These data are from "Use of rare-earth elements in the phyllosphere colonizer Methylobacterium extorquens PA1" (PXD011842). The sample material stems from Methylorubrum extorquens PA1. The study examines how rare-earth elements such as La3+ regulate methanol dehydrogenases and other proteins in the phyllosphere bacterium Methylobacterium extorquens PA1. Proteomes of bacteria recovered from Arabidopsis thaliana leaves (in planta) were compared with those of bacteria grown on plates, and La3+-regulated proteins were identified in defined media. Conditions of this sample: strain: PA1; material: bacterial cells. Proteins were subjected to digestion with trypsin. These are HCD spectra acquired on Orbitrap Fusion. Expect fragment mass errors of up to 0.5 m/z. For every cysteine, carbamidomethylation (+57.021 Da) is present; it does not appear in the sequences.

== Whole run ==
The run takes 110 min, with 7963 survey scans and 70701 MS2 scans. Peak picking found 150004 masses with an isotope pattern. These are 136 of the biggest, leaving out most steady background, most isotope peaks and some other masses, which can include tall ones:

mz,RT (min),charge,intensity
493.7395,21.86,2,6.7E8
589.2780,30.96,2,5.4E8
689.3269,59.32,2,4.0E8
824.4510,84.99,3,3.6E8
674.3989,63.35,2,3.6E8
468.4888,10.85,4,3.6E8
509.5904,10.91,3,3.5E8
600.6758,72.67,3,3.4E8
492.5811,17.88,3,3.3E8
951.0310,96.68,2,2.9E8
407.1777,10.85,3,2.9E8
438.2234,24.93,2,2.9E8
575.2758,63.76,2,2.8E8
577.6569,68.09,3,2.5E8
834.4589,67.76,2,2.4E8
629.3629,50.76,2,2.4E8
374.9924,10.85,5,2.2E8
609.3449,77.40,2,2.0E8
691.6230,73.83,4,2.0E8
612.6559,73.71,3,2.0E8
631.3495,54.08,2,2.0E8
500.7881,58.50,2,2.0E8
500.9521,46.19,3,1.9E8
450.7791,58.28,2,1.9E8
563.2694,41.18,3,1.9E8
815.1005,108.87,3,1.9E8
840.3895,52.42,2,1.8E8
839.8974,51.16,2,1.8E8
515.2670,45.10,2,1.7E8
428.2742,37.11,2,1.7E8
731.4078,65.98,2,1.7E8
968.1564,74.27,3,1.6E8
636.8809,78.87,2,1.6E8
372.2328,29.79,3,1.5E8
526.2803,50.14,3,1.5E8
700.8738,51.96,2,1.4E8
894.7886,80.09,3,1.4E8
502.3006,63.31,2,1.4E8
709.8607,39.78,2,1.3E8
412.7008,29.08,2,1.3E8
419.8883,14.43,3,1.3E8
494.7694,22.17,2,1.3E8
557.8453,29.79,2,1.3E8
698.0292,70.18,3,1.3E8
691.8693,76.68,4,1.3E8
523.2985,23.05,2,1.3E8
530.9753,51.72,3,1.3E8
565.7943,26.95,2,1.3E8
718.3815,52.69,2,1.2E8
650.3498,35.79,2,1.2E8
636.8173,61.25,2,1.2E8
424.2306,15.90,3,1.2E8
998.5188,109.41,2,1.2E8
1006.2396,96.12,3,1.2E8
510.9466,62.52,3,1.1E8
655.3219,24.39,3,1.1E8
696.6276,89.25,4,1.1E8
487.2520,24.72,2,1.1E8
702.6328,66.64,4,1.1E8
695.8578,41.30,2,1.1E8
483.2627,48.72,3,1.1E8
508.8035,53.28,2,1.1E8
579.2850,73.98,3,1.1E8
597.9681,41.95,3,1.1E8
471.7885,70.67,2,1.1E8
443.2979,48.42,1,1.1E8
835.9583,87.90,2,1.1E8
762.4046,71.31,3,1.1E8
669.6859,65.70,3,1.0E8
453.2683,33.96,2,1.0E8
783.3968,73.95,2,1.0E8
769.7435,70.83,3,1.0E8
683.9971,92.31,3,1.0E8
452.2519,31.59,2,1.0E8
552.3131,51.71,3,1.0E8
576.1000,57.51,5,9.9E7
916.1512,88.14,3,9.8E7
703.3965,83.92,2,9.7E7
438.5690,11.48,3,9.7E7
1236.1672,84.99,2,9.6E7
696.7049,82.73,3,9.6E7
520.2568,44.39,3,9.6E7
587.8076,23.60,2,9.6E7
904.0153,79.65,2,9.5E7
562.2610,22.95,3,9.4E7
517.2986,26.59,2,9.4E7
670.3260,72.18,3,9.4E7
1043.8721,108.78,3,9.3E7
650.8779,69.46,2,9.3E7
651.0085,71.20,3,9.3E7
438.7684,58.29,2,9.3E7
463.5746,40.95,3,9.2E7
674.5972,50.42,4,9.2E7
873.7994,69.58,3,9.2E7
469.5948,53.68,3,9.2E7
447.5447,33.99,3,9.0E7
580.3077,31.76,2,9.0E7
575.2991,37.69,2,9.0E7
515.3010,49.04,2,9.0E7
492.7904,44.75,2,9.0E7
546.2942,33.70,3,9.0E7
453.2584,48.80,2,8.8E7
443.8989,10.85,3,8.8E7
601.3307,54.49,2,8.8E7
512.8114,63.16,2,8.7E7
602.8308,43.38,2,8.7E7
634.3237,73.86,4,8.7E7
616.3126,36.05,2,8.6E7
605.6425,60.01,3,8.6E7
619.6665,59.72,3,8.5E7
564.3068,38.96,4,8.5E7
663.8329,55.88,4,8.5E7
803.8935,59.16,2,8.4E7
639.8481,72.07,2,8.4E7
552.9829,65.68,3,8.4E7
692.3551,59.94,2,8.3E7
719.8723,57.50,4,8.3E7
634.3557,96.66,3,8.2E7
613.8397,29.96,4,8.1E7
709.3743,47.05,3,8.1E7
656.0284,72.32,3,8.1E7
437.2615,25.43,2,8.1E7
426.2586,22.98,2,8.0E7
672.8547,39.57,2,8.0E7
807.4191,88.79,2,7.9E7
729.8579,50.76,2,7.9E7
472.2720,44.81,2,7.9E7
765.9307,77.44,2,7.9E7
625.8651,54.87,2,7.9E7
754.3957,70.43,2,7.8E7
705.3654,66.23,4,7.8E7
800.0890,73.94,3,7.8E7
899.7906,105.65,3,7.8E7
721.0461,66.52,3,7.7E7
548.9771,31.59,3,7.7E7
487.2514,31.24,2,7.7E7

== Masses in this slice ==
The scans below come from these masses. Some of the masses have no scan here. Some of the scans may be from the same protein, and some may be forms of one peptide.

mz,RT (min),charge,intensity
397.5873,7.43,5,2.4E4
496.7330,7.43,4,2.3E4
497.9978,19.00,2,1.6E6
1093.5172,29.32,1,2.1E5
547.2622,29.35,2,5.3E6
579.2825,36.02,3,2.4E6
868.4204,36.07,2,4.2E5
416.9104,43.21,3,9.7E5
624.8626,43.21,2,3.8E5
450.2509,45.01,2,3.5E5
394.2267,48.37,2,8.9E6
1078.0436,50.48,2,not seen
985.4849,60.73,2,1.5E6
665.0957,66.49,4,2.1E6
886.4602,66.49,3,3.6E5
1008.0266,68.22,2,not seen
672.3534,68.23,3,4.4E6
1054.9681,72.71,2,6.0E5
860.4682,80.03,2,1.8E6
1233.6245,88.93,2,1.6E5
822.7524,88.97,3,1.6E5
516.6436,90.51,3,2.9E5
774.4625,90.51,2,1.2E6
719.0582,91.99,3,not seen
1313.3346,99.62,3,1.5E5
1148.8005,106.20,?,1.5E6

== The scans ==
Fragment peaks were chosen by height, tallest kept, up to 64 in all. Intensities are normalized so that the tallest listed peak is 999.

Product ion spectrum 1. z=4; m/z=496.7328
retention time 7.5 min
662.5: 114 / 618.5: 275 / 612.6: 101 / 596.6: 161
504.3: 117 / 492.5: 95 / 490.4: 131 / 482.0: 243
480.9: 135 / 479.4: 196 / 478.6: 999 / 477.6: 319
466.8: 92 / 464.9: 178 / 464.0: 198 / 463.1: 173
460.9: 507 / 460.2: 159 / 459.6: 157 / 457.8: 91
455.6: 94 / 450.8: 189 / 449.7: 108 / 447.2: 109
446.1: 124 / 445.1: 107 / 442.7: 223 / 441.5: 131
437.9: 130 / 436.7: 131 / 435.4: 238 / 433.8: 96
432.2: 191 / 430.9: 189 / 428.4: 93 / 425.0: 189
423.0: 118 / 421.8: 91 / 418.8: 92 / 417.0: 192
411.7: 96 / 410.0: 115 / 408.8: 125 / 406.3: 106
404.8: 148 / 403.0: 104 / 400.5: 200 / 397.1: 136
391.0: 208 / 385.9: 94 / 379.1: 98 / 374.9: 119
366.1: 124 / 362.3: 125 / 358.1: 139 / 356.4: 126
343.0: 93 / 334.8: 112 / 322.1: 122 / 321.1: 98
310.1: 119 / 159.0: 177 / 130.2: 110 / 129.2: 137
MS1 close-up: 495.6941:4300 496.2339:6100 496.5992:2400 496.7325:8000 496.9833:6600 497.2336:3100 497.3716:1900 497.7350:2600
Fragment ions: 460.9: b12^3+ | 159.0: imm. W | 490.4: y5 | 504.3: b4 or b9^2+ | 662.5: y7
First choice: MTDRHASAHWEGDGKTGK
ID confidence: probable
Protein: OsmC family protein (KEC54_12980, A0AAX3WQ73, Methylorubrum extorquens)

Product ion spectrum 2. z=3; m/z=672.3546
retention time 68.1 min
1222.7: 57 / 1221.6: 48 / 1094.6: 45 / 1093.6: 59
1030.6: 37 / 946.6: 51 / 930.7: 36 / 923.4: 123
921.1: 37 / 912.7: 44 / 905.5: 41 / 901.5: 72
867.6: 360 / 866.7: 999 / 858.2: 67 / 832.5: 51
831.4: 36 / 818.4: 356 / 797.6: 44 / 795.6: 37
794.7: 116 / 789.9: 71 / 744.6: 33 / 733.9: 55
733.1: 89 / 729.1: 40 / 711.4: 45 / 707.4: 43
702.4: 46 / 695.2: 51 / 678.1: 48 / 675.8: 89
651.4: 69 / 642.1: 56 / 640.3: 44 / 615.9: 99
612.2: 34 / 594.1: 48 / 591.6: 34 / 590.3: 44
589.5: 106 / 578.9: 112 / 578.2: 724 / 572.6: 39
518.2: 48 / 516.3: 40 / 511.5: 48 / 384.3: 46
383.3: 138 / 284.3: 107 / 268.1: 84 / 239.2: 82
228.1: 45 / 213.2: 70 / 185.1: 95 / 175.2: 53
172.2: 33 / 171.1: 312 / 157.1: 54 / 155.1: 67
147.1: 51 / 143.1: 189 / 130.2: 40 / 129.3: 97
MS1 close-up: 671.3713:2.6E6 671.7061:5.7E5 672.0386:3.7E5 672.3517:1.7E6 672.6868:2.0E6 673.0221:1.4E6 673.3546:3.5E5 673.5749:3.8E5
Fragment ions: 866.7: y17^2+ | 578.2: y17^3+ | 171.1: b2 | 143.1: a2 | 923.4: y18^2+ | 794.7: b9 | 284.3: b3 | 589.5: y6 | 615.9: y18^3+ | 129.3: y1-H2O | 675.8: y13^2+ | 733.1: y14^2+ | 1093.6: y10 | 946.6: y9 | 147.1: y1 | 1221.6: y11 | 518.2: y5 | 702.4: y7 | 1094.6: y10 iso1 | 590.3: y6 iso1 | 795.6: b9 iso1 | 831.4: y8
First choice: AVIPGIDGAKFDELAGNAEK
ID confidence: secure
Protein: OsmC family protein (KEC54_12980, A0AAX3WQ73, Methylorubrum extorquens)

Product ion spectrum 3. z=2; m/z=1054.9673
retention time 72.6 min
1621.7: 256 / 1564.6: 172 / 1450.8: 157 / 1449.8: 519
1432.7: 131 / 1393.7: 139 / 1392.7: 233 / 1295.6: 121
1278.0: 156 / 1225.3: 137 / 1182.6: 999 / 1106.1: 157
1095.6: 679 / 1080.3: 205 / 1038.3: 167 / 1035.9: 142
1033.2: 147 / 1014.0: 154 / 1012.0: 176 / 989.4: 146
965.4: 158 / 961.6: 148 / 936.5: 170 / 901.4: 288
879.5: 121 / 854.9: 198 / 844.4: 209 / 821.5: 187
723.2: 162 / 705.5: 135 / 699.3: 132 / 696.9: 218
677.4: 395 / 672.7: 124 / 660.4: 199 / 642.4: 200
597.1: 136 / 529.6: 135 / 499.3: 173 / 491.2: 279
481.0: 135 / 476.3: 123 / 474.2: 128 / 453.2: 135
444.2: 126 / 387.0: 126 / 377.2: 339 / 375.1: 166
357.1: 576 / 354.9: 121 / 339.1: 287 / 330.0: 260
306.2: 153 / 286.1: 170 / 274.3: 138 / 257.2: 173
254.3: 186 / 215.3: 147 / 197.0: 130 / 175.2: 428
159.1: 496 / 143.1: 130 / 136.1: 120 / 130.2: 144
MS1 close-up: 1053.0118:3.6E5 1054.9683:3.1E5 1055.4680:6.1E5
Fragment ions: 1182.6: y10 | 1095.6: y9 | 357.1: b3-H2O | 1449.8: y13 | 175.2: y1 | 677.4: y5 | 377.2: y3 | 491.2: y4 | 1621.7: y15 | 1392.7: y12 | 696.9: y12^2+ | 642.4: b6-H2O | 660.4: b6 | 821.5: y7 | 1450.8: y13 iso1 | 306.2: y2 | 1393.7: y12 iso1 | 274.3: b2 | 699.3: b7-H2O | 1432.7: b14 | 474.2: y4-NH3 | 1295.6: y11
First choice: WSTLGDGPISCNGSWNAMR
ID confidence: secure
Protein: Large exoprotein involved in heme utilization or adhesion (BK022_13310, A0A1S1P5E8, Methylorubrum extorquens)

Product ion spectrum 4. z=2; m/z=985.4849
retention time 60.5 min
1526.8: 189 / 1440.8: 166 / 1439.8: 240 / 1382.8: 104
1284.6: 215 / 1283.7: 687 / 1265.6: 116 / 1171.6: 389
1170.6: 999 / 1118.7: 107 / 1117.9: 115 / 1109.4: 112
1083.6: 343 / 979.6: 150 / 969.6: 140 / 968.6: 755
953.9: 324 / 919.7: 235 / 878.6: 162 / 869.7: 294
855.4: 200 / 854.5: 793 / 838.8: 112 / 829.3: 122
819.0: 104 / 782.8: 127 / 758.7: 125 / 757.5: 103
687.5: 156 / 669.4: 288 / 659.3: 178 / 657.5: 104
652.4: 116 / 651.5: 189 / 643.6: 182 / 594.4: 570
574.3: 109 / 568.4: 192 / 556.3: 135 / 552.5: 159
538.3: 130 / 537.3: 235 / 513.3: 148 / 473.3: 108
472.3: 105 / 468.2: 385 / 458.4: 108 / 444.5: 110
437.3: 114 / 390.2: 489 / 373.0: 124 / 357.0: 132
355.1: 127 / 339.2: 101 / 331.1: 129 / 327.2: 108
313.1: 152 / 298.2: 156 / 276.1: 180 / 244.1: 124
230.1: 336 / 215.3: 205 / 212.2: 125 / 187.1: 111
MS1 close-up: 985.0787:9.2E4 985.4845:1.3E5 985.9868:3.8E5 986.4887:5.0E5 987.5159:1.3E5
Fragment ions: 1170.6: y10 | 854.5: y7 | 968.6: y8 | 1283.7: y11 | 594.4: y5 | 390.2: y3 | 1171.6: y10 iso1 | 1083.6: y9 | 869.7: y16-H2O^2+ or b9-H2O | 669.4: b7-H2O | 1439.8: y13 | 537.3: y4 | 1284.6: y11 iso1 | 215.3: b2 | 855.4: y7 iso1 | 1526.8: y14 | 276.1: y2 | 1440.8: y13 iso1 | 878.6: y16^2+ | 687.5: b7 | 298.2: b3-H2O | 969.6: y8 iso1 | 187.1: a2 | 1382.8: y12 | 757.5: y6
First choice: ITTQSGVLSDNPYGFNTR
ID confidence: secure
Protein: OsmC family protein (KEC54_12980, A0AAX3WQ73, Methylorubrum extorquens)

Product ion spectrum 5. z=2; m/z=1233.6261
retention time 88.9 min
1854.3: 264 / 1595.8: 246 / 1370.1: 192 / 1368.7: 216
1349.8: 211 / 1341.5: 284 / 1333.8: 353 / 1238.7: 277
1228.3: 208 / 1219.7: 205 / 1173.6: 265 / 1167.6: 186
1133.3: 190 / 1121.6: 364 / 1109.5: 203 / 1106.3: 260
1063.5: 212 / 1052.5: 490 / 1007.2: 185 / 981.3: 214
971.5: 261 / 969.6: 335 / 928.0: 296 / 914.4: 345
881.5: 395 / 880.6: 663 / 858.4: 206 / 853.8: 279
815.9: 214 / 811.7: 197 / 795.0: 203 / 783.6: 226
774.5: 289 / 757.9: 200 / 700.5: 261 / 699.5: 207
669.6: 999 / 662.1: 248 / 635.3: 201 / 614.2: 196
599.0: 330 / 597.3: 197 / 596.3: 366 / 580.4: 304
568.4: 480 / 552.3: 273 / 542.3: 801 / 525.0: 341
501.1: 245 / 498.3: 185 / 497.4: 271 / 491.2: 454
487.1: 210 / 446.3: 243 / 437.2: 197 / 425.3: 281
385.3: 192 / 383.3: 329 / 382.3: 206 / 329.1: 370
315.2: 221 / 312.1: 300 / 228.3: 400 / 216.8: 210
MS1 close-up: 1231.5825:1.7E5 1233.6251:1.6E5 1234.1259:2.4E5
Fragment ions: 669.6: y6 | 542.3: b5 | 880.6: y8 | 1052.5: y10 | 228.3: b2 | 881.5: y8 iso1 | 329.1: b3 | 596.3: b6-NH3 | 969.6: b9-NH3 | 312.1: b3-NH3 | 425.3: b4-H2O | 1238.7: y12 | 497.4: y4-H2O | 783.6: y7 | 1167.6: y11
First choice: NLTNVAPYLIEADATPNPGGWPR
ID confidence: secure
Protein: SURF1-like protein (KEC54_17950, A0AAX3WAV1, Methylorubrum extorquens)

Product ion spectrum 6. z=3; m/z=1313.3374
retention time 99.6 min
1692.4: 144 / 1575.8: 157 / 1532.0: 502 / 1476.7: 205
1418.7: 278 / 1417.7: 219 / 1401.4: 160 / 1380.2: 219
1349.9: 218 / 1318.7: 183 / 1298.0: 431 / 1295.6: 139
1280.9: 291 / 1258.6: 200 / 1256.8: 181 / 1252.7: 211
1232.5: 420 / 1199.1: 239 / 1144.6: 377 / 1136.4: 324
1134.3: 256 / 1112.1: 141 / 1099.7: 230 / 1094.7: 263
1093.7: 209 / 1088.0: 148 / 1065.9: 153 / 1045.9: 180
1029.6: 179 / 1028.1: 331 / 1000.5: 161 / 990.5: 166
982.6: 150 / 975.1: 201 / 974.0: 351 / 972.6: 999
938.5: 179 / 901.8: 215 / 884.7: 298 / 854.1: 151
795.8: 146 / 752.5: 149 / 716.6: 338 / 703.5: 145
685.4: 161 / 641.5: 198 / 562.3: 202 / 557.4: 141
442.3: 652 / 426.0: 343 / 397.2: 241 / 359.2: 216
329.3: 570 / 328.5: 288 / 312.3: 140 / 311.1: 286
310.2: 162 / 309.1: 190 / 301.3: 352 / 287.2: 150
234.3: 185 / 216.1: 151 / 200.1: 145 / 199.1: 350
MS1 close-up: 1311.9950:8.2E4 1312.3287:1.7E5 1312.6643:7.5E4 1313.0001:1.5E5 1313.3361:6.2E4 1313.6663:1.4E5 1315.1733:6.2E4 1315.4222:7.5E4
Fragment ions: -
First choice: none found

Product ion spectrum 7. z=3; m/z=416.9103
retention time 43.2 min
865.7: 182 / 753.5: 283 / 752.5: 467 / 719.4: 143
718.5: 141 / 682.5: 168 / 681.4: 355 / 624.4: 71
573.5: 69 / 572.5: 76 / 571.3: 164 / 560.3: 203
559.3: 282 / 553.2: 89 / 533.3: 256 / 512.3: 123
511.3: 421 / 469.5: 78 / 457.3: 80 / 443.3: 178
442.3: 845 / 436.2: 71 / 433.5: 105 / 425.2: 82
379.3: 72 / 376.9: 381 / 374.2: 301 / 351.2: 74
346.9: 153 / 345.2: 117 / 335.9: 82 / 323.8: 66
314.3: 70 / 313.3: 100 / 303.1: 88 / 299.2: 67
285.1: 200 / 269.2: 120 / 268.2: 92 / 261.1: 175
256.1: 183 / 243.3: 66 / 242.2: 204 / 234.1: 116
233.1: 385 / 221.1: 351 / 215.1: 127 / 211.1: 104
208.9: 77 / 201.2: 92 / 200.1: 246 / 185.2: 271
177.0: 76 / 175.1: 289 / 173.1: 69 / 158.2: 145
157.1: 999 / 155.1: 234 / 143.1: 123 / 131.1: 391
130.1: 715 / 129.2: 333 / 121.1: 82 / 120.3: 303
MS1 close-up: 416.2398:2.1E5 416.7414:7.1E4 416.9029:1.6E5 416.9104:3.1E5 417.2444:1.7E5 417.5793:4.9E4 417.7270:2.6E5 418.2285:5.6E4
Fragment ions: 157.1: a2 or y1-H2O | 752.5: y8 | 511.3: y5 | 376.9: y8^2+ | 681.4: y7 | 374.2: y4 | 175.1: y1 | 753.5: y8 iso1 | 185.2: b2 | 533.3: y12^2+ | 242.2: b3 | 865.7: y9 | 682.5: y7 iso1 | 215.1: y2-NH3 | 512.3: y5 iso1 | 433.5: y9^2+ | 313.3: b4 or b8^2+ | 303.1: y3 | 624.4: y6
First choice: ALGAALAGLHAAGR
ID confidence: secure
Protein: Homoserine kinase (thrB, B7KPS0, Methylorubrum extorquens)

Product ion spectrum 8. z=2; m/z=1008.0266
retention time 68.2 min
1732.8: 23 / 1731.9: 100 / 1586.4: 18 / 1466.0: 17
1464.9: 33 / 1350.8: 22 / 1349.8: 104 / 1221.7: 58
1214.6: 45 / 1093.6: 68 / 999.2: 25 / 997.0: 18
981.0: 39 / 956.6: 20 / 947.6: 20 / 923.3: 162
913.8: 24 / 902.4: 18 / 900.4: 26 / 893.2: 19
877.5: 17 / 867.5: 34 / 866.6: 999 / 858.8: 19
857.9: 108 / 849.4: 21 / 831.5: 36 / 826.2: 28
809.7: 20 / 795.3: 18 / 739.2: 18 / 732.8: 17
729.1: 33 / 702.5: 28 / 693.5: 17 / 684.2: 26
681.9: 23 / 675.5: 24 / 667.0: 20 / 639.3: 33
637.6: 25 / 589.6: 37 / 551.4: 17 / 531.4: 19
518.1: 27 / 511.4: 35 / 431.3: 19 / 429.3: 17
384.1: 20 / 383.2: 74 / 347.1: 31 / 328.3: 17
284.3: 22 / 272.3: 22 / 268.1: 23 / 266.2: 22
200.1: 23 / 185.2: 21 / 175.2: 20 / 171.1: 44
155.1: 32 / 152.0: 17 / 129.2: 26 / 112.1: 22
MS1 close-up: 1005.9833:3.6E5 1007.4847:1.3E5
The same neutral mass as scan 2, in a different charge state and at about the same time. Shared peaks include that scan's y6, y7, y8, y10, y11, y13^2+, y17^2+ and y18^2+.
Fragment ions: 866.6: y17^2+ | 923.3: y18^2+ | 857.9: y17-H2O^2+ or y17-NH3^2+ | 1349.8: y13 | 1731.9: y17 | 1093.6: y10 | 1221.7: y11 | 171.1: b2 | 589.6: y6 | 831.5: y8 | 1464.9: y14 | 347.1: y3 | 702.5: y7 | 129.2: y1-H2O | 999.2: prec-H2O^2+ | 675.5: y13^2+ | 1732.8: y17 iso1 | 284.3: b3 | 266.2: b3-H2O | 1350.8: y13 iso1 | 551.4: b6 | 1466.0: y14 iso1
First choice: AVIPGIDGAKFDELAGNAEK
ID confidence: secure
Protein: OsmC family protein (KEC54_12980, A0AAX3WQ73, Methylorubrum extorquens)

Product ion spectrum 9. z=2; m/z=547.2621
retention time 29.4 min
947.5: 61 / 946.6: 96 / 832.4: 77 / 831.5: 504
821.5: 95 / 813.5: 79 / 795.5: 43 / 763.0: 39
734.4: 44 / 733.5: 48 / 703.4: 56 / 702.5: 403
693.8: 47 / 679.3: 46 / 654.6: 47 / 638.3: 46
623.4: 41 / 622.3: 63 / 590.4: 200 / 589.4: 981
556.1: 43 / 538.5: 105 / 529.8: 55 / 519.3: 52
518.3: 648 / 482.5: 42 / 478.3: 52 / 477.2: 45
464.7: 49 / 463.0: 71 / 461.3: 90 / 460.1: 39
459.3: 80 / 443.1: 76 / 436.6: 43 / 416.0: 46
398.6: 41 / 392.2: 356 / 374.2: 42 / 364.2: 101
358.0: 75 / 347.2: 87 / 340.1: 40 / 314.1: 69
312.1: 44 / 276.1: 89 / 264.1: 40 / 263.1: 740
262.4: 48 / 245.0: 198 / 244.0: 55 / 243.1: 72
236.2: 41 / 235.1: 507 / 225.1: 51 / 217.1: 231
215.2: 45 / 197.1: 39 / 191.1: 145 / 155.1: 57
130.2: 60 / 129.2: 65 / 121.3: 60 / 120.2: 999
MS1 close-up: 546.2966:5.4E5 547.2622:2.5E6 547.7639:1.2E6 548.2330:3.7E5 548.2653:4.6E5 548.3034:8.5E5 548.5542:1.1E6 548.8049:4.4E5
Compared with scan 8, this peptide measures about 921.53 Da lighter. Recurring here: scan 8's y3, y6, y7 and y8.
Fragment ions: 589.4: y6 | 263.1: b2 | 518.3: y5 | 235.1: a2 | 831.5: y8 | 702.5: y7 | 392.2: b3 | 590.4: y6 iso1 | 245.0: b2-H2O | 538.5: prec-H2O^2+ | 364.2: a3 | 946.6: y9 | 461.3: y4 | 276.1: y2 | 347.2: y3 | 813.5: y8-H2O | 832.4: y8 iso1 | 129.2: y1-H2O | 947.5: b9 | 703.4: y7 iso1 | 519.3: y5 iso1 | 477.2: a4 | 374.2: b3-H2O
First choice: FDELAGNAEK
ID confidence: secure
Protein: OsmC family protein (KEC54_12980, A0AAX3WQ73, Methylorubrum extorquens)

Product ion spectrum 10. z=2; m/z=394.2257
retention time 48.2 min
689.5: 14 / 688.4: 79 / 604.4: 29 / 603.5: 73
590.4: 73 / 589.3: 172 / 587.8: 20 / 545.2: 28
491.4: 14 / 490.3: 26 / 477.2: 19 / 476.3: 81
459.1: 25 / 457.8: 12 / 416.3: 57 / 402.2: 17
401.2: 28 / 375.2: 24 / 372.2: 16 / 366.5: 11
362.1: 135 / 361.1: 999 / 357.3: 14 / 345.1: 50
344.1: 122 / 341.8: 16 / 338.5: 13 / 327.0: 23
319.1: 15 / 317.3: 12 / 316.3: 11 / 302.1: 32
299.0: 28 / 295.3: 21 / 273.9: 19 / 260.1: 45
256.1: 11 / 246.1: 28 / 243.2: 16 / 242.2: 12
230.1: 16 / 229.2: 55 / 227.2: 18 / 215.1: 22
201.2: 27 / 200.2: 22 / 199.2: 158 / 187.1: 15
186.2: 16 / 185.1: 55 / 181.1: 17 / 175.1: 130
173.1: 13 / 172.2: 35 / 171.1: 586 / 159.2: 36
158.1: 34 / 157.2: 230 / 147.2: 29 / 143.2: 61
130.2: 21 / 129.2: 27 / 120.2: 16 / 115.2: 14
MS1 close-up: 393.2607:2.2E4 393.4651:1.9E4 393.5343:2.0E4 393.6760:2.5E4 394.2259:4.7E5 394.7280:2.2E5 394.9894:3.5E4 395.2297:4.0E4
Fragment ions: 171.1: b2 | 157.2: y1-H2O | 175.1: y1 | 688.4: y7 | 143.2: a2 | 375.2: y3 | 689.5: y7 iso1
First choice: VAANGTVR
ID confidence: favoured
Runners-up: ANVSAVAR - outside chance
Protein: Large exoprotein involved in heme utilization or adhesion (BK022_13310, A0A1S1P5E8, Methylorubrum extorquens), if the peptide is right

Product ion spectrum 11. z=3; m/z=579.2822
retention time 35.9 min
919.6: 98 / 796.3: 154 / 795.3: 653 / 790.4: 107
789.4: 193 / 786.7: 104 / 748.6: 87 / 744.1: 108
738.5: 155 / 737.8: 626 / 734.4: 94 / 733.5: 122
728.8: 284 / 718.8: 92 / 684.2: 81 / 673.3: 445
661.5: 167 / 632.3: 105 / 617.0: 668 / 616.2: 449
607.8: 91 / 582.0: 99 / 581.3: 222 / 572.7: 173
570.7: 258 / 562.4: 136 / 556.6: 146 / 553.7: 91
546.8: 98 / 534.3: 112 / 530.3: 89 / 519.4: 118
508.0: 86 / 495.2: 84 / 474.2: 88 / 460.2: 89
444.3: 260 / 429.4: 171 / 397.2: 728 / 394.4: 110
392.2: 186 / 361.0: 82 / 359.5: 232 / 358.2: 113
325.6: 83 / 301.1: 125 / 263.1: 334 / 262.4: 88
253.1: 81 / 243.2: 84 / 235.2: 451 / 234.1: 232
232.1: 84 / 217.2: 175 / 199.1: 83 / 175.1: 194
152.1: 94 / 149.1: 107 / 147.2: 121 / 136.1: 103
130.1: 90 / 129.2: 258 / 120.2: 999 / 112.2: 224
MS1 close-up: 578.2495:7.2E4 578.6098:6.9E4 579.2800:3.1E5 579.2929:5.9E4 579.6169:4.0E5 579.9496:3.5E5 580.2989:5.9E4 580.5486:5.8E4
Fragment ions: 120.2: imm. F | 795.3: b15^2+ or y15^2+ | 737.8: y14^2+ | 235.2: a2 | 616.2: y12^2+ | 673.3: y13^2+ | 263.1: b2 | 444.3: y4 | 234.1: y2 | 789.4: y7 | 392.2: b3 | 147.2: y1 | 790.4: y7 iso1 | 460.2: y8^2+ | 474.2: b9^2+ | 495.2: y9^2+
First choice: FDELAGNAEKGCPISK
ID confidence: secure
Protein: OsmC family protein (KEC54_12980, A0AAX3WQ73, Methylorubrum extorquens)

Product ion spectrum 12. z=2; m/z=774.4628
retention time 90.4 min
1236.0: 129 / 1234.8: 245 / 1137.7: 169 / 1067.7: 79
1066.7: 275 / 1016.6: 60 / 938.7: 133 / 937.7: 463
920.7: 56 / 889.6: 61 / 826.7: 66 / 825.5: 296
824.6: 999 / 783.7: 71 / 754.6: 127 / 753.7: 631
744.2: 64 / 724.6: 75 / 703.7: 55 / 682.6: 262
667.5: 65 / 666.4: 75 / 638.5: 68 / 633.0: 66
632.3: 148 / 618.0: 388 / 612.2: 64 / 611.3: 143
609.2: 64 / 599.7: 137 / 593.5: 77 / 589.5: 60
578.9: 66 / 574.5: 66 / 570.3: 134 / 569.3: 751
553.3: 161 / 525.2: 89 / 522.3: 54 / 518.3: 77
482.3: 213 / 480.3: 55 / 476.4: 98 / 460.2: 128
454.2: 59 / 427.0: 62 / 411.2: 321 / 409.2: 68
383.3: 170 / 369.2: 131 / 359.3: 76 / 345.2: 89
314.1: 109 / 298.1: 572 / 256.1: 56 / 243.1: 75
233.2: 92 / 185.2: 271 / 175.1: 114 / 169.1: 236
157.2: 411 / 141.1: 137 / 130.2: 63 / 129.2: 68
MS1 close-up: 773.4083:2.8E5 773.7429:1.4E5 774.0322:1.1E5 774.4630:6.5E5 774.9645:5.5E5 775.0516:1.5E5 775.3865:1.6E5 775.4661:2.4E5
Fragment ions: 824.6: y8 | 569.3: y5 | 753.7: y7 | 937.7: y9 | 157.2: a2 | 618.0: y12^2+ | 411.2: b4 | 825.5: y8 iso1 | 1066.7: y10 | 185.2: b2 | 682.6: y6 or y13^2+ | 1234.8: y12 | 482.3: b5 | 383.3: a4 | 1137.7: y11 | 611.3: b6 | 570.3: y5 iso1 | 938.7: y9 iso1 | 1236.0: y12 iso1 | 754.6: y7 iso1 | 175.1: y1 | 314.1: b3 | 1067.7: y10 iso1 | 593.5: b6-H2O | 359.3: y3 | 612.2: b6 iso1 | 920.7: y9-NH3
First choice: ALEPAEIAALPILAR
ID confidence: secure
Protein: Homoserine kinase (thrB, B7KPS0, Methylorubrum extorquens)

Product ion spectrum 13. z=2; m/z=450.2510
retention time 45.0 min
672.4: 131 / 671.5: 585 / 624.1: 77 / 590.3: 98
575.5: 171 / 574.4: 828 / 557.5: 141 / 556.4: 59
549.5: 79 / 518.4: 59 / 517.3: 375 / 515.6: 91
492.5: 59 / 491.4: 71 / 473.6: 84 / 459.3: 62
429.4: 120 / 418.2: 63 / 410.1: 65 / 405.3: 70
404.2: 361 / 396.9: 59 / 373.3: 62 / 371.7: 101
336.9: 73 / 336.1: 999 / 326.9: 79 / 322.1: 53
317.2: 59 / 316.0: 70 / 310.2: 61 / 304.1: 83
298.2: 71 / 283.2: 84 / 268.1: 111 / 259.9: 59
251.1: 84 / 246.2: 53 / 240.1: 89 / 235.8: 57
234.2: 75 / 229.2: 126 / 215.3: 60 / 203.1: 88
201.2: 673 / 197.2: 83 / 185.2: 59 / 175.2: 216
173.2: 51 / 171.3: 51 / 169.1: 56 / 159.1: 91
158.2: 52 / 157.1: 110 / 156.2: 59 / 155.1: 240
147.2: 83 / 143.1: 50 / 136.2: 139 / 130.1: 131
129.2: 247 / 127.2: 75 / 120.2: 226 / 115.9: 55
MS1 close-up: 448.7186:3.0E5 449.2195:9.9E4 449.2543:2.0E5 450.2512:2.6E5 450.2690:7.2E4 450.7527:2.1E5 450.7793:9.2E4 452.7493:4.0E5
Fragment ions: 336.1: y7^2+ | 574.4: y6 | 201.2: a2 | 671.5: y7 | 517.3: y5 | 404.2: y4 | 175.2: y1 | 575.5: y6 iso1 | 672.4: y7 iso1 | 229.2: b2 | 157.1: y1-H2O | 298.2: a3 | 405.3: y4 iso1 | 317.2: y3 | 556.4: y6-H2O | 518.4: y5 iso1 | 246.2: y2
First choice: DIPGISAAR
ID confidence: secure
Protein: SURF1-like protein (KEC54_17950, A0AAX3WAV1, Methylorubrum extorquens)

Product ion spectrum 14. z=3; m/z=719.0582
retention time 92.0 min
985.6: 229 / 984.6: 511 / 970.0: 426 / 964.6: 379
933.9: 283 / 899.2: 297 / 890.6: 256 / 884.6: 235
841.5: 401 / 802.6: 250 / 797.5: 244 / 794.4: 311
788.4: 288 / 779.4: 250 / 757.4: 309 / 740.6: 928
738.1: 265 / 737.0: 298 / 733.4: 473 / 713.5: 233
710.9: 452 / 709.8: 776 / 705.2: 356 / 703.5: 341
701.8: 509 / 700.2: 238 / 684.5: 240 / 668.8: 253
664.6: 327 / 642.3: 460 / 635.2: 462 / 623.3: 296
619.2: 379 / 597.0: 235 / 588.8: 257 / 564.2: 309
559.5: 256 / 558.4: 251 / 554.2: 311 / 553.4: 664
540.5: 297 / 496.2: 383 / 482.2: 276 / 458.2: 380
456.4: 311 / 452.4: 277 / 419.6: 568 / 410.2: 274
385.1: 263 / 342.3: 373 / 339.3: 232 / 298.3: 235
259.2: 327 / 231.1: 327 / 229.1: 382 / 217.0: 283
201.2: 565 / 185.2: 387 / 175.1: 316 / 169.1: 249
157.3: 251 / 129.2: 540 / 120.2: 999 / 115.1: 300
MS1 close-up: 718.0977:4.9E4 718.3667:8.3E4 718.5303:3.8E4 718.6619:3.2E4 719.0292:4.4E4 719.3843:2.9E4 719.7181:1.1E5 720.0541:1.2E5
Fragment ions: 120.2: imm. F | 740.6: b7 | 553.4: y5 | 129.2: a1 | 984.6: b9 | 496.2: y4 | 175.1: y1 | 899.2: b16^2+ | 623.3: b11^2+ | 797.5: y7 | 684.5: y6 | 884.6: y16-H2O^2+ | 713.5: prec-H2O^3+ | 985.6: b9 iso1
First choice: RVNAADLPFFINLMGHLAR
ID confidence: secure
Protein: Homoserine kinase (thrB, B7KPS0, Methylorubrum extorquens)

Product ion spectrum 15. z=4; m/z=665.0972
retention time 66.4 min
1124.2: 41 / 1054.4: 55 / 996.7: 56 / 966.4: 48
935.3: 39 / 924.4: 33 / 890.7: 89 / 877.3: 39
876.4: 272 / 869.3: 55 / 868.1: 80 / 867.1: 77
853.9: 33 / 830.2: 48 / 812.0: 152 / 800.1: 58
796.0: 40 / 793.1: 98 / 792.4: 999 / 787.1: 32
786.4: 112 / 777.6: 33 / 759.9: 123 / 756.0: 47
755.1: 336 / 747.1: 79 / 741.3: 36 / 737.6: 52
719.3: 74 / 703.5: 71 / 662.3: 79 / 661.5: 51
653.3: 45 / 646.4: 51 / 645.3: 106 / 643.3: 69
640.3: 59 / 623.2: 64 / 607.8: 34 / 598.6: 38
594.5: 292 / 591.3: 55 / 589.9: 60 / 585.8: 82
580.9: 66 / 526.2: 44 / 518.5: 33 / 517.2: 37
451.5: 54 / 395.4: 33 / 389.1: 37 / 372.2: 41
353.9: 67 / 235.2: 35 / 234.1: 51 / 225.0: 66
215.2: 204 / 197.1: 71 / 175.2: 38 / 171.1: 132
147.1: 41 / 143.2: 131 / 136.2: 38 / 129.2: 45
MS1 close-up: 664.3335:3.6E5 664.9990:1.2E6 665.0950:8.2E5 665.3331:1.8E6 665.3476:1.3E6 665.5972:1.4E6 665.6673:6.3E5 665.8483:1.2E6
Compared with scan 2, the neutral mass is about 642.32 Da heavier. Recurring here: scan 2's b2 and y1. Shifted by that mass, divided by the ion's charge: that scan's y13^2+ to 996.7 (y19^2+ here), y17^3+ to 792.4 (y23^3+ here).
Fragment ions: 792.4: y23^3+ | 171.1: b2 | 143.2: a2 | 759.9: y22^3+ | 643.3: y6-H2O | 996.7: y19^2+ | 737.6: y14^2+ | 234.1: y2 | 661.5: y6 | 147.1: y1
First choice: AVIPGIDGAKFDELAGNAEKGCPISK
ID confidence: probable
Protein: OsmC family protein (KEC54_12980, A0AAX3WQ73, Methylorubrum extorquens)

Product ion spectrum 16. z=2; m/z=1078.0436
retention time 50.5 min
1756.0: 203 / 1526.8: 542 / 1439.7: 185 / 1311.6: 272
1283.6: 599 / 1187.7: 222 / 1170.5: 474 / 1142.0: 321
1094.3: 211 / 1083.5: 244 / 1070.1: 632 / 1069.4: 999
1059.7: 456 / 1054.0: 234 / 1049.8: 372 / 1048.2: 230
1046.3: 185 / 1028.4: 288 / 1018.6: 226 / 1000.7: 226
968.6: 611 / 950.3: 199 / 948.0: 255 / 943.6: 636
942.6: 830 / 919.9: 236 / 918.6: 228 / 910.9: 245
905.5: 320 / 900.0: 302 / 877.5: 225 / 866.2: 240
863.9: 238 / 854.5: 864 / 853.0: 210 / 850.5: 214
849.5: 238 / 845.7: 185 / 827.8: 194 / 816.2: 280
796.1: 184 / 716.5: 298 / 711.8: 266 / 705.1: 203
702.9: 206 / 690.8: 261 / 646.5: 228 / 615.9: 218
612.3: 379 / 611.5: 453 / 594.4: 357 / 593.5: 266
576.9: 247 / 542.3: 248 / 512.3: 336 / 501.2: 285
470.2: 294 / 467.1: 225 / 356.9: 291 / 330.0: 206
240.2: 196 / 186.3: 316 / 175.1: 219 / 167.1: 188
Against scan 4, the neutral mass is about 185.12 Da heavier. The peaks in common include scan 4's y5, y7, y8, y9, y10, y11, y13 and y14.
Fragment ions: 1069.4: prec-H2O^2+ | 854.5: y7 | 968.6: y8 | 1283.6: y11 | 1526.8: y14 | 1170.5: y10 | 611.5: b6-H2O | 612.3: b6-NH3 | 1049.8: y19^2+ | 594.4: y5 | 186.3: b2 | 716.5: b7 | 501.2: b5 | 1083.5: y9 | 1187.7: b12 | 175.1: y1 | 1756.0: y16 | 1439.7: y13
First choice: GKITTQSGVLSDNPYGFNTR
ID confidence: secure
Protein: OsmC family protein (KEC54_12980, A0AAX3WQ73, Methylorubrum extorquens)

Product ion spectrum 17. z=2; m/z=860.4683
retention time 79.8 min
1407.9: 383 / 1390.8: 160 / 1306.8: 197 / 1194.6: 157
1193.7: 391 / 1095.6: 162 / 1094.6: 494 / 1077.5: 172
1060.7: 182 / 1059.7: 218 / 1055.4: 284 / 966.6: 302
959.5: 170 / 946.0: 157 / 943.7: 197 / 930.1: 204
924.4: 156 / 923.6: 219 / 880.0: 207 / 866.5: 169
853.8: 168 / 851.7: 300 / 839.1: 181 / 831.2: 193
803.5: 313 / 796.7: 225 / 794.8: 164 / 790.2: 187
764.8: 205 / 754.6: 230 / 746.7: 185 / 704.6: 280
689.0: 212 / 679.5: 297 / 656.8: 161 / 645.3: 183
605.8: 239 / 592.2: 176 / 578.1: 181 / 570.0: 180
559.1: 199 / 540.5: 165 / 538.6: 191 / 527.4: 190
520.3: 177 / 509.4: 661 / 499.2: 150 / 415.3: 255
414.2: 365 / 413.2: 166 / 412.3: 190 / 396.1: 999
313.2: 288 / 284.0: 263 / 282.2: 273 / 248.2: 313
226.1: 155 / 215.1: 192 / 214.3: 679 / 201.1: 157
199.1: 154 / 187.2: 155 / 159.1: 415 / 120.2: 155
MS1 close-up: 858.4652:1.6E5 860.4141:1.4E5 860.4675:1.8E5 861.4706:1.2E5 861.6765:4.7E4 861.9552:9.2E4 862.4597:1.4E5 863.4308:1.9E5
Fragment ions: 214.3: b2 | 509.4: b5-H2O | 1094.6: y10 | 1193.7: y11 | 1407.9: y13 | 414.2: b4 | 248.2: y2 | 803.5: y15^2+ | 966.6: y9 | 679.5: y6 | 313.2: b3 | 704.6: y13^2+ | 754.6: b7 | 1306.8: y12 | 527.4: b5 | 1095.6: y10 iso1 | 1390.8: y13-NH3 | 1194.6: y11 iso1 | 120.2: imm. F
First choice: (carb)-AVVTLVQDGDGFKVTK
ID confidence: probable
Protein: OsmC family protein (KEC54_12980, A0AAX3WQ73, Methylorubrum extorquens)

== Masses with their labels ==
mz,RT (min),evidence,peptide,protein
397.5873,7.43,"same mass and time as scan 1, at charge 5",MTDRHASAHWEGDGKTGK,OsmC family protein (A0AAX3WQ73)
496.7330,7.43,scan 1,MTDRHASAHWEGDGKTGK,OsmC family protein (A0AAX3WQ73)
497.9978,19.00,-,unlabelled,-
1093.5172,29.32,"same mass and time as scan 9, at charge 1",FDELAGNAEK,OsmC family protein (A0AAX3WQ73)
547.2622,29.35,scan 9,FDELAGNAEK,OsmC family protein (A0AAX3WQ73)
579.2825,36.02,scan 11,FDELAGNAEKGCPISK,OsmC family protein (A0AAX3WQ73)
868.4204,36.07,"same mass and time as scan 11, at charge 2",FDELAGNAEKGCPISK,OsmC family protein (A0AAX3WQ73)
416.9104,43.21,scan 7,ALGAALAGLHAAGR,thrB
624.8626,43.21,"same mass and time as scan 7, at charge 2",ALGAALAGLHAAGR,thrB
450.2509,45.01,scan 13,DIPGISAAR,SURF1-like protein (A0AAX3WAV1)
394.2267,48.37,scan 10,VAANGTVR (uncertain),"Large exoprotein involved in heme utilization or adhesion (A0A1S1P5E8), if the peptide is right"
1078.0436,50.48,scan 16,GKITTQSGVLSDNPYGFNTR,OsmC family protein (A0AAX3WQ73)
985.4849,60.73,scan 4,ITTQSGVLSDNPYGFNTR,OsmC family protein (A0AAX3WQ73)
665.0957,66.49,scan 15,AVIPGIDGAKFDELAGNAEKGCPISK,OsmC family protein (A0AAX3WQ73)
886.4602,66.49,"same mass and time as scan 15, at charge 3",AVIPGIDGAKFDELAGNAEKGCPISK,OsmC family protein (A0AAX3WQ73)
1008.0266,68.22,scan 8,AVIPGIDGAKFDELAGNAEK,OsmC family protein (A0AAX3WQ73)
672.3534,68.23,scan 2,AVIPGIDGAKFDELAGNAEK,OsmC family protein (A0AAX3WQ73)
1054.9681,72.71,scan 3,WSTLGDGPISCNGSWNAMR,Large exoprotein involved in heme utilization or adhesion (A0A1S1P5E8)
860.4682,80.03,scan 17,(carb)-AVVTLVQDGDGFKVTK,OsmC family protein (A0AAX3WQ73)
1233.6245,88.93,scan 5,NLTNVAPYLIEADATPNPGGWPR,SURF1-like protein (A0AAX3WAV1)
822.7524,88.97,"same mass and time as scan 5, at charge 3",NLTNVAPYLIEADATPNPGGWPR,SURF1-like protein (A0AAX3WAV1)
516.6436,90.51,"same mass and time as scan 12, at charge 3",ALEPAEIAALPILAR,thrB
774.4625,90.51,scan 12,ALEPAEIAALPILAR,thrB
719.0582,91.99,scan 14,RVNAADLPFFINLMGHLAR,thrB
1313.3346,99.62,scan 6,unlabelled,-
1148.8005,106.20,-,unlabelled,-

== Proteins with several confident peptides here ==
- Scans 1, 2, 4, 8, 9, 11, 15, 16 and 17: 8 peptides of OsmC family protein (KEC54_12980, A0AAX3WQ73, Methylorubrum extorquens). These scans cover residues 1-38, 81-96 and 103-128 of its 143 residues.
- Scans 5 and 13: 2 peptides of SURF1-like protein (KEC54_17950, A0AAX3WAV1, Methylorubrum extorquens). These scans cover residues 178-209 of its 256 residues.
- Scans 7, 12 and 14: 3 peptides of Homoserine kinase (thrB, B7KPS0, Methylorubrum extorquens). These scans cover residues 64-82, 128-141 and 264-278 of its 329 residues.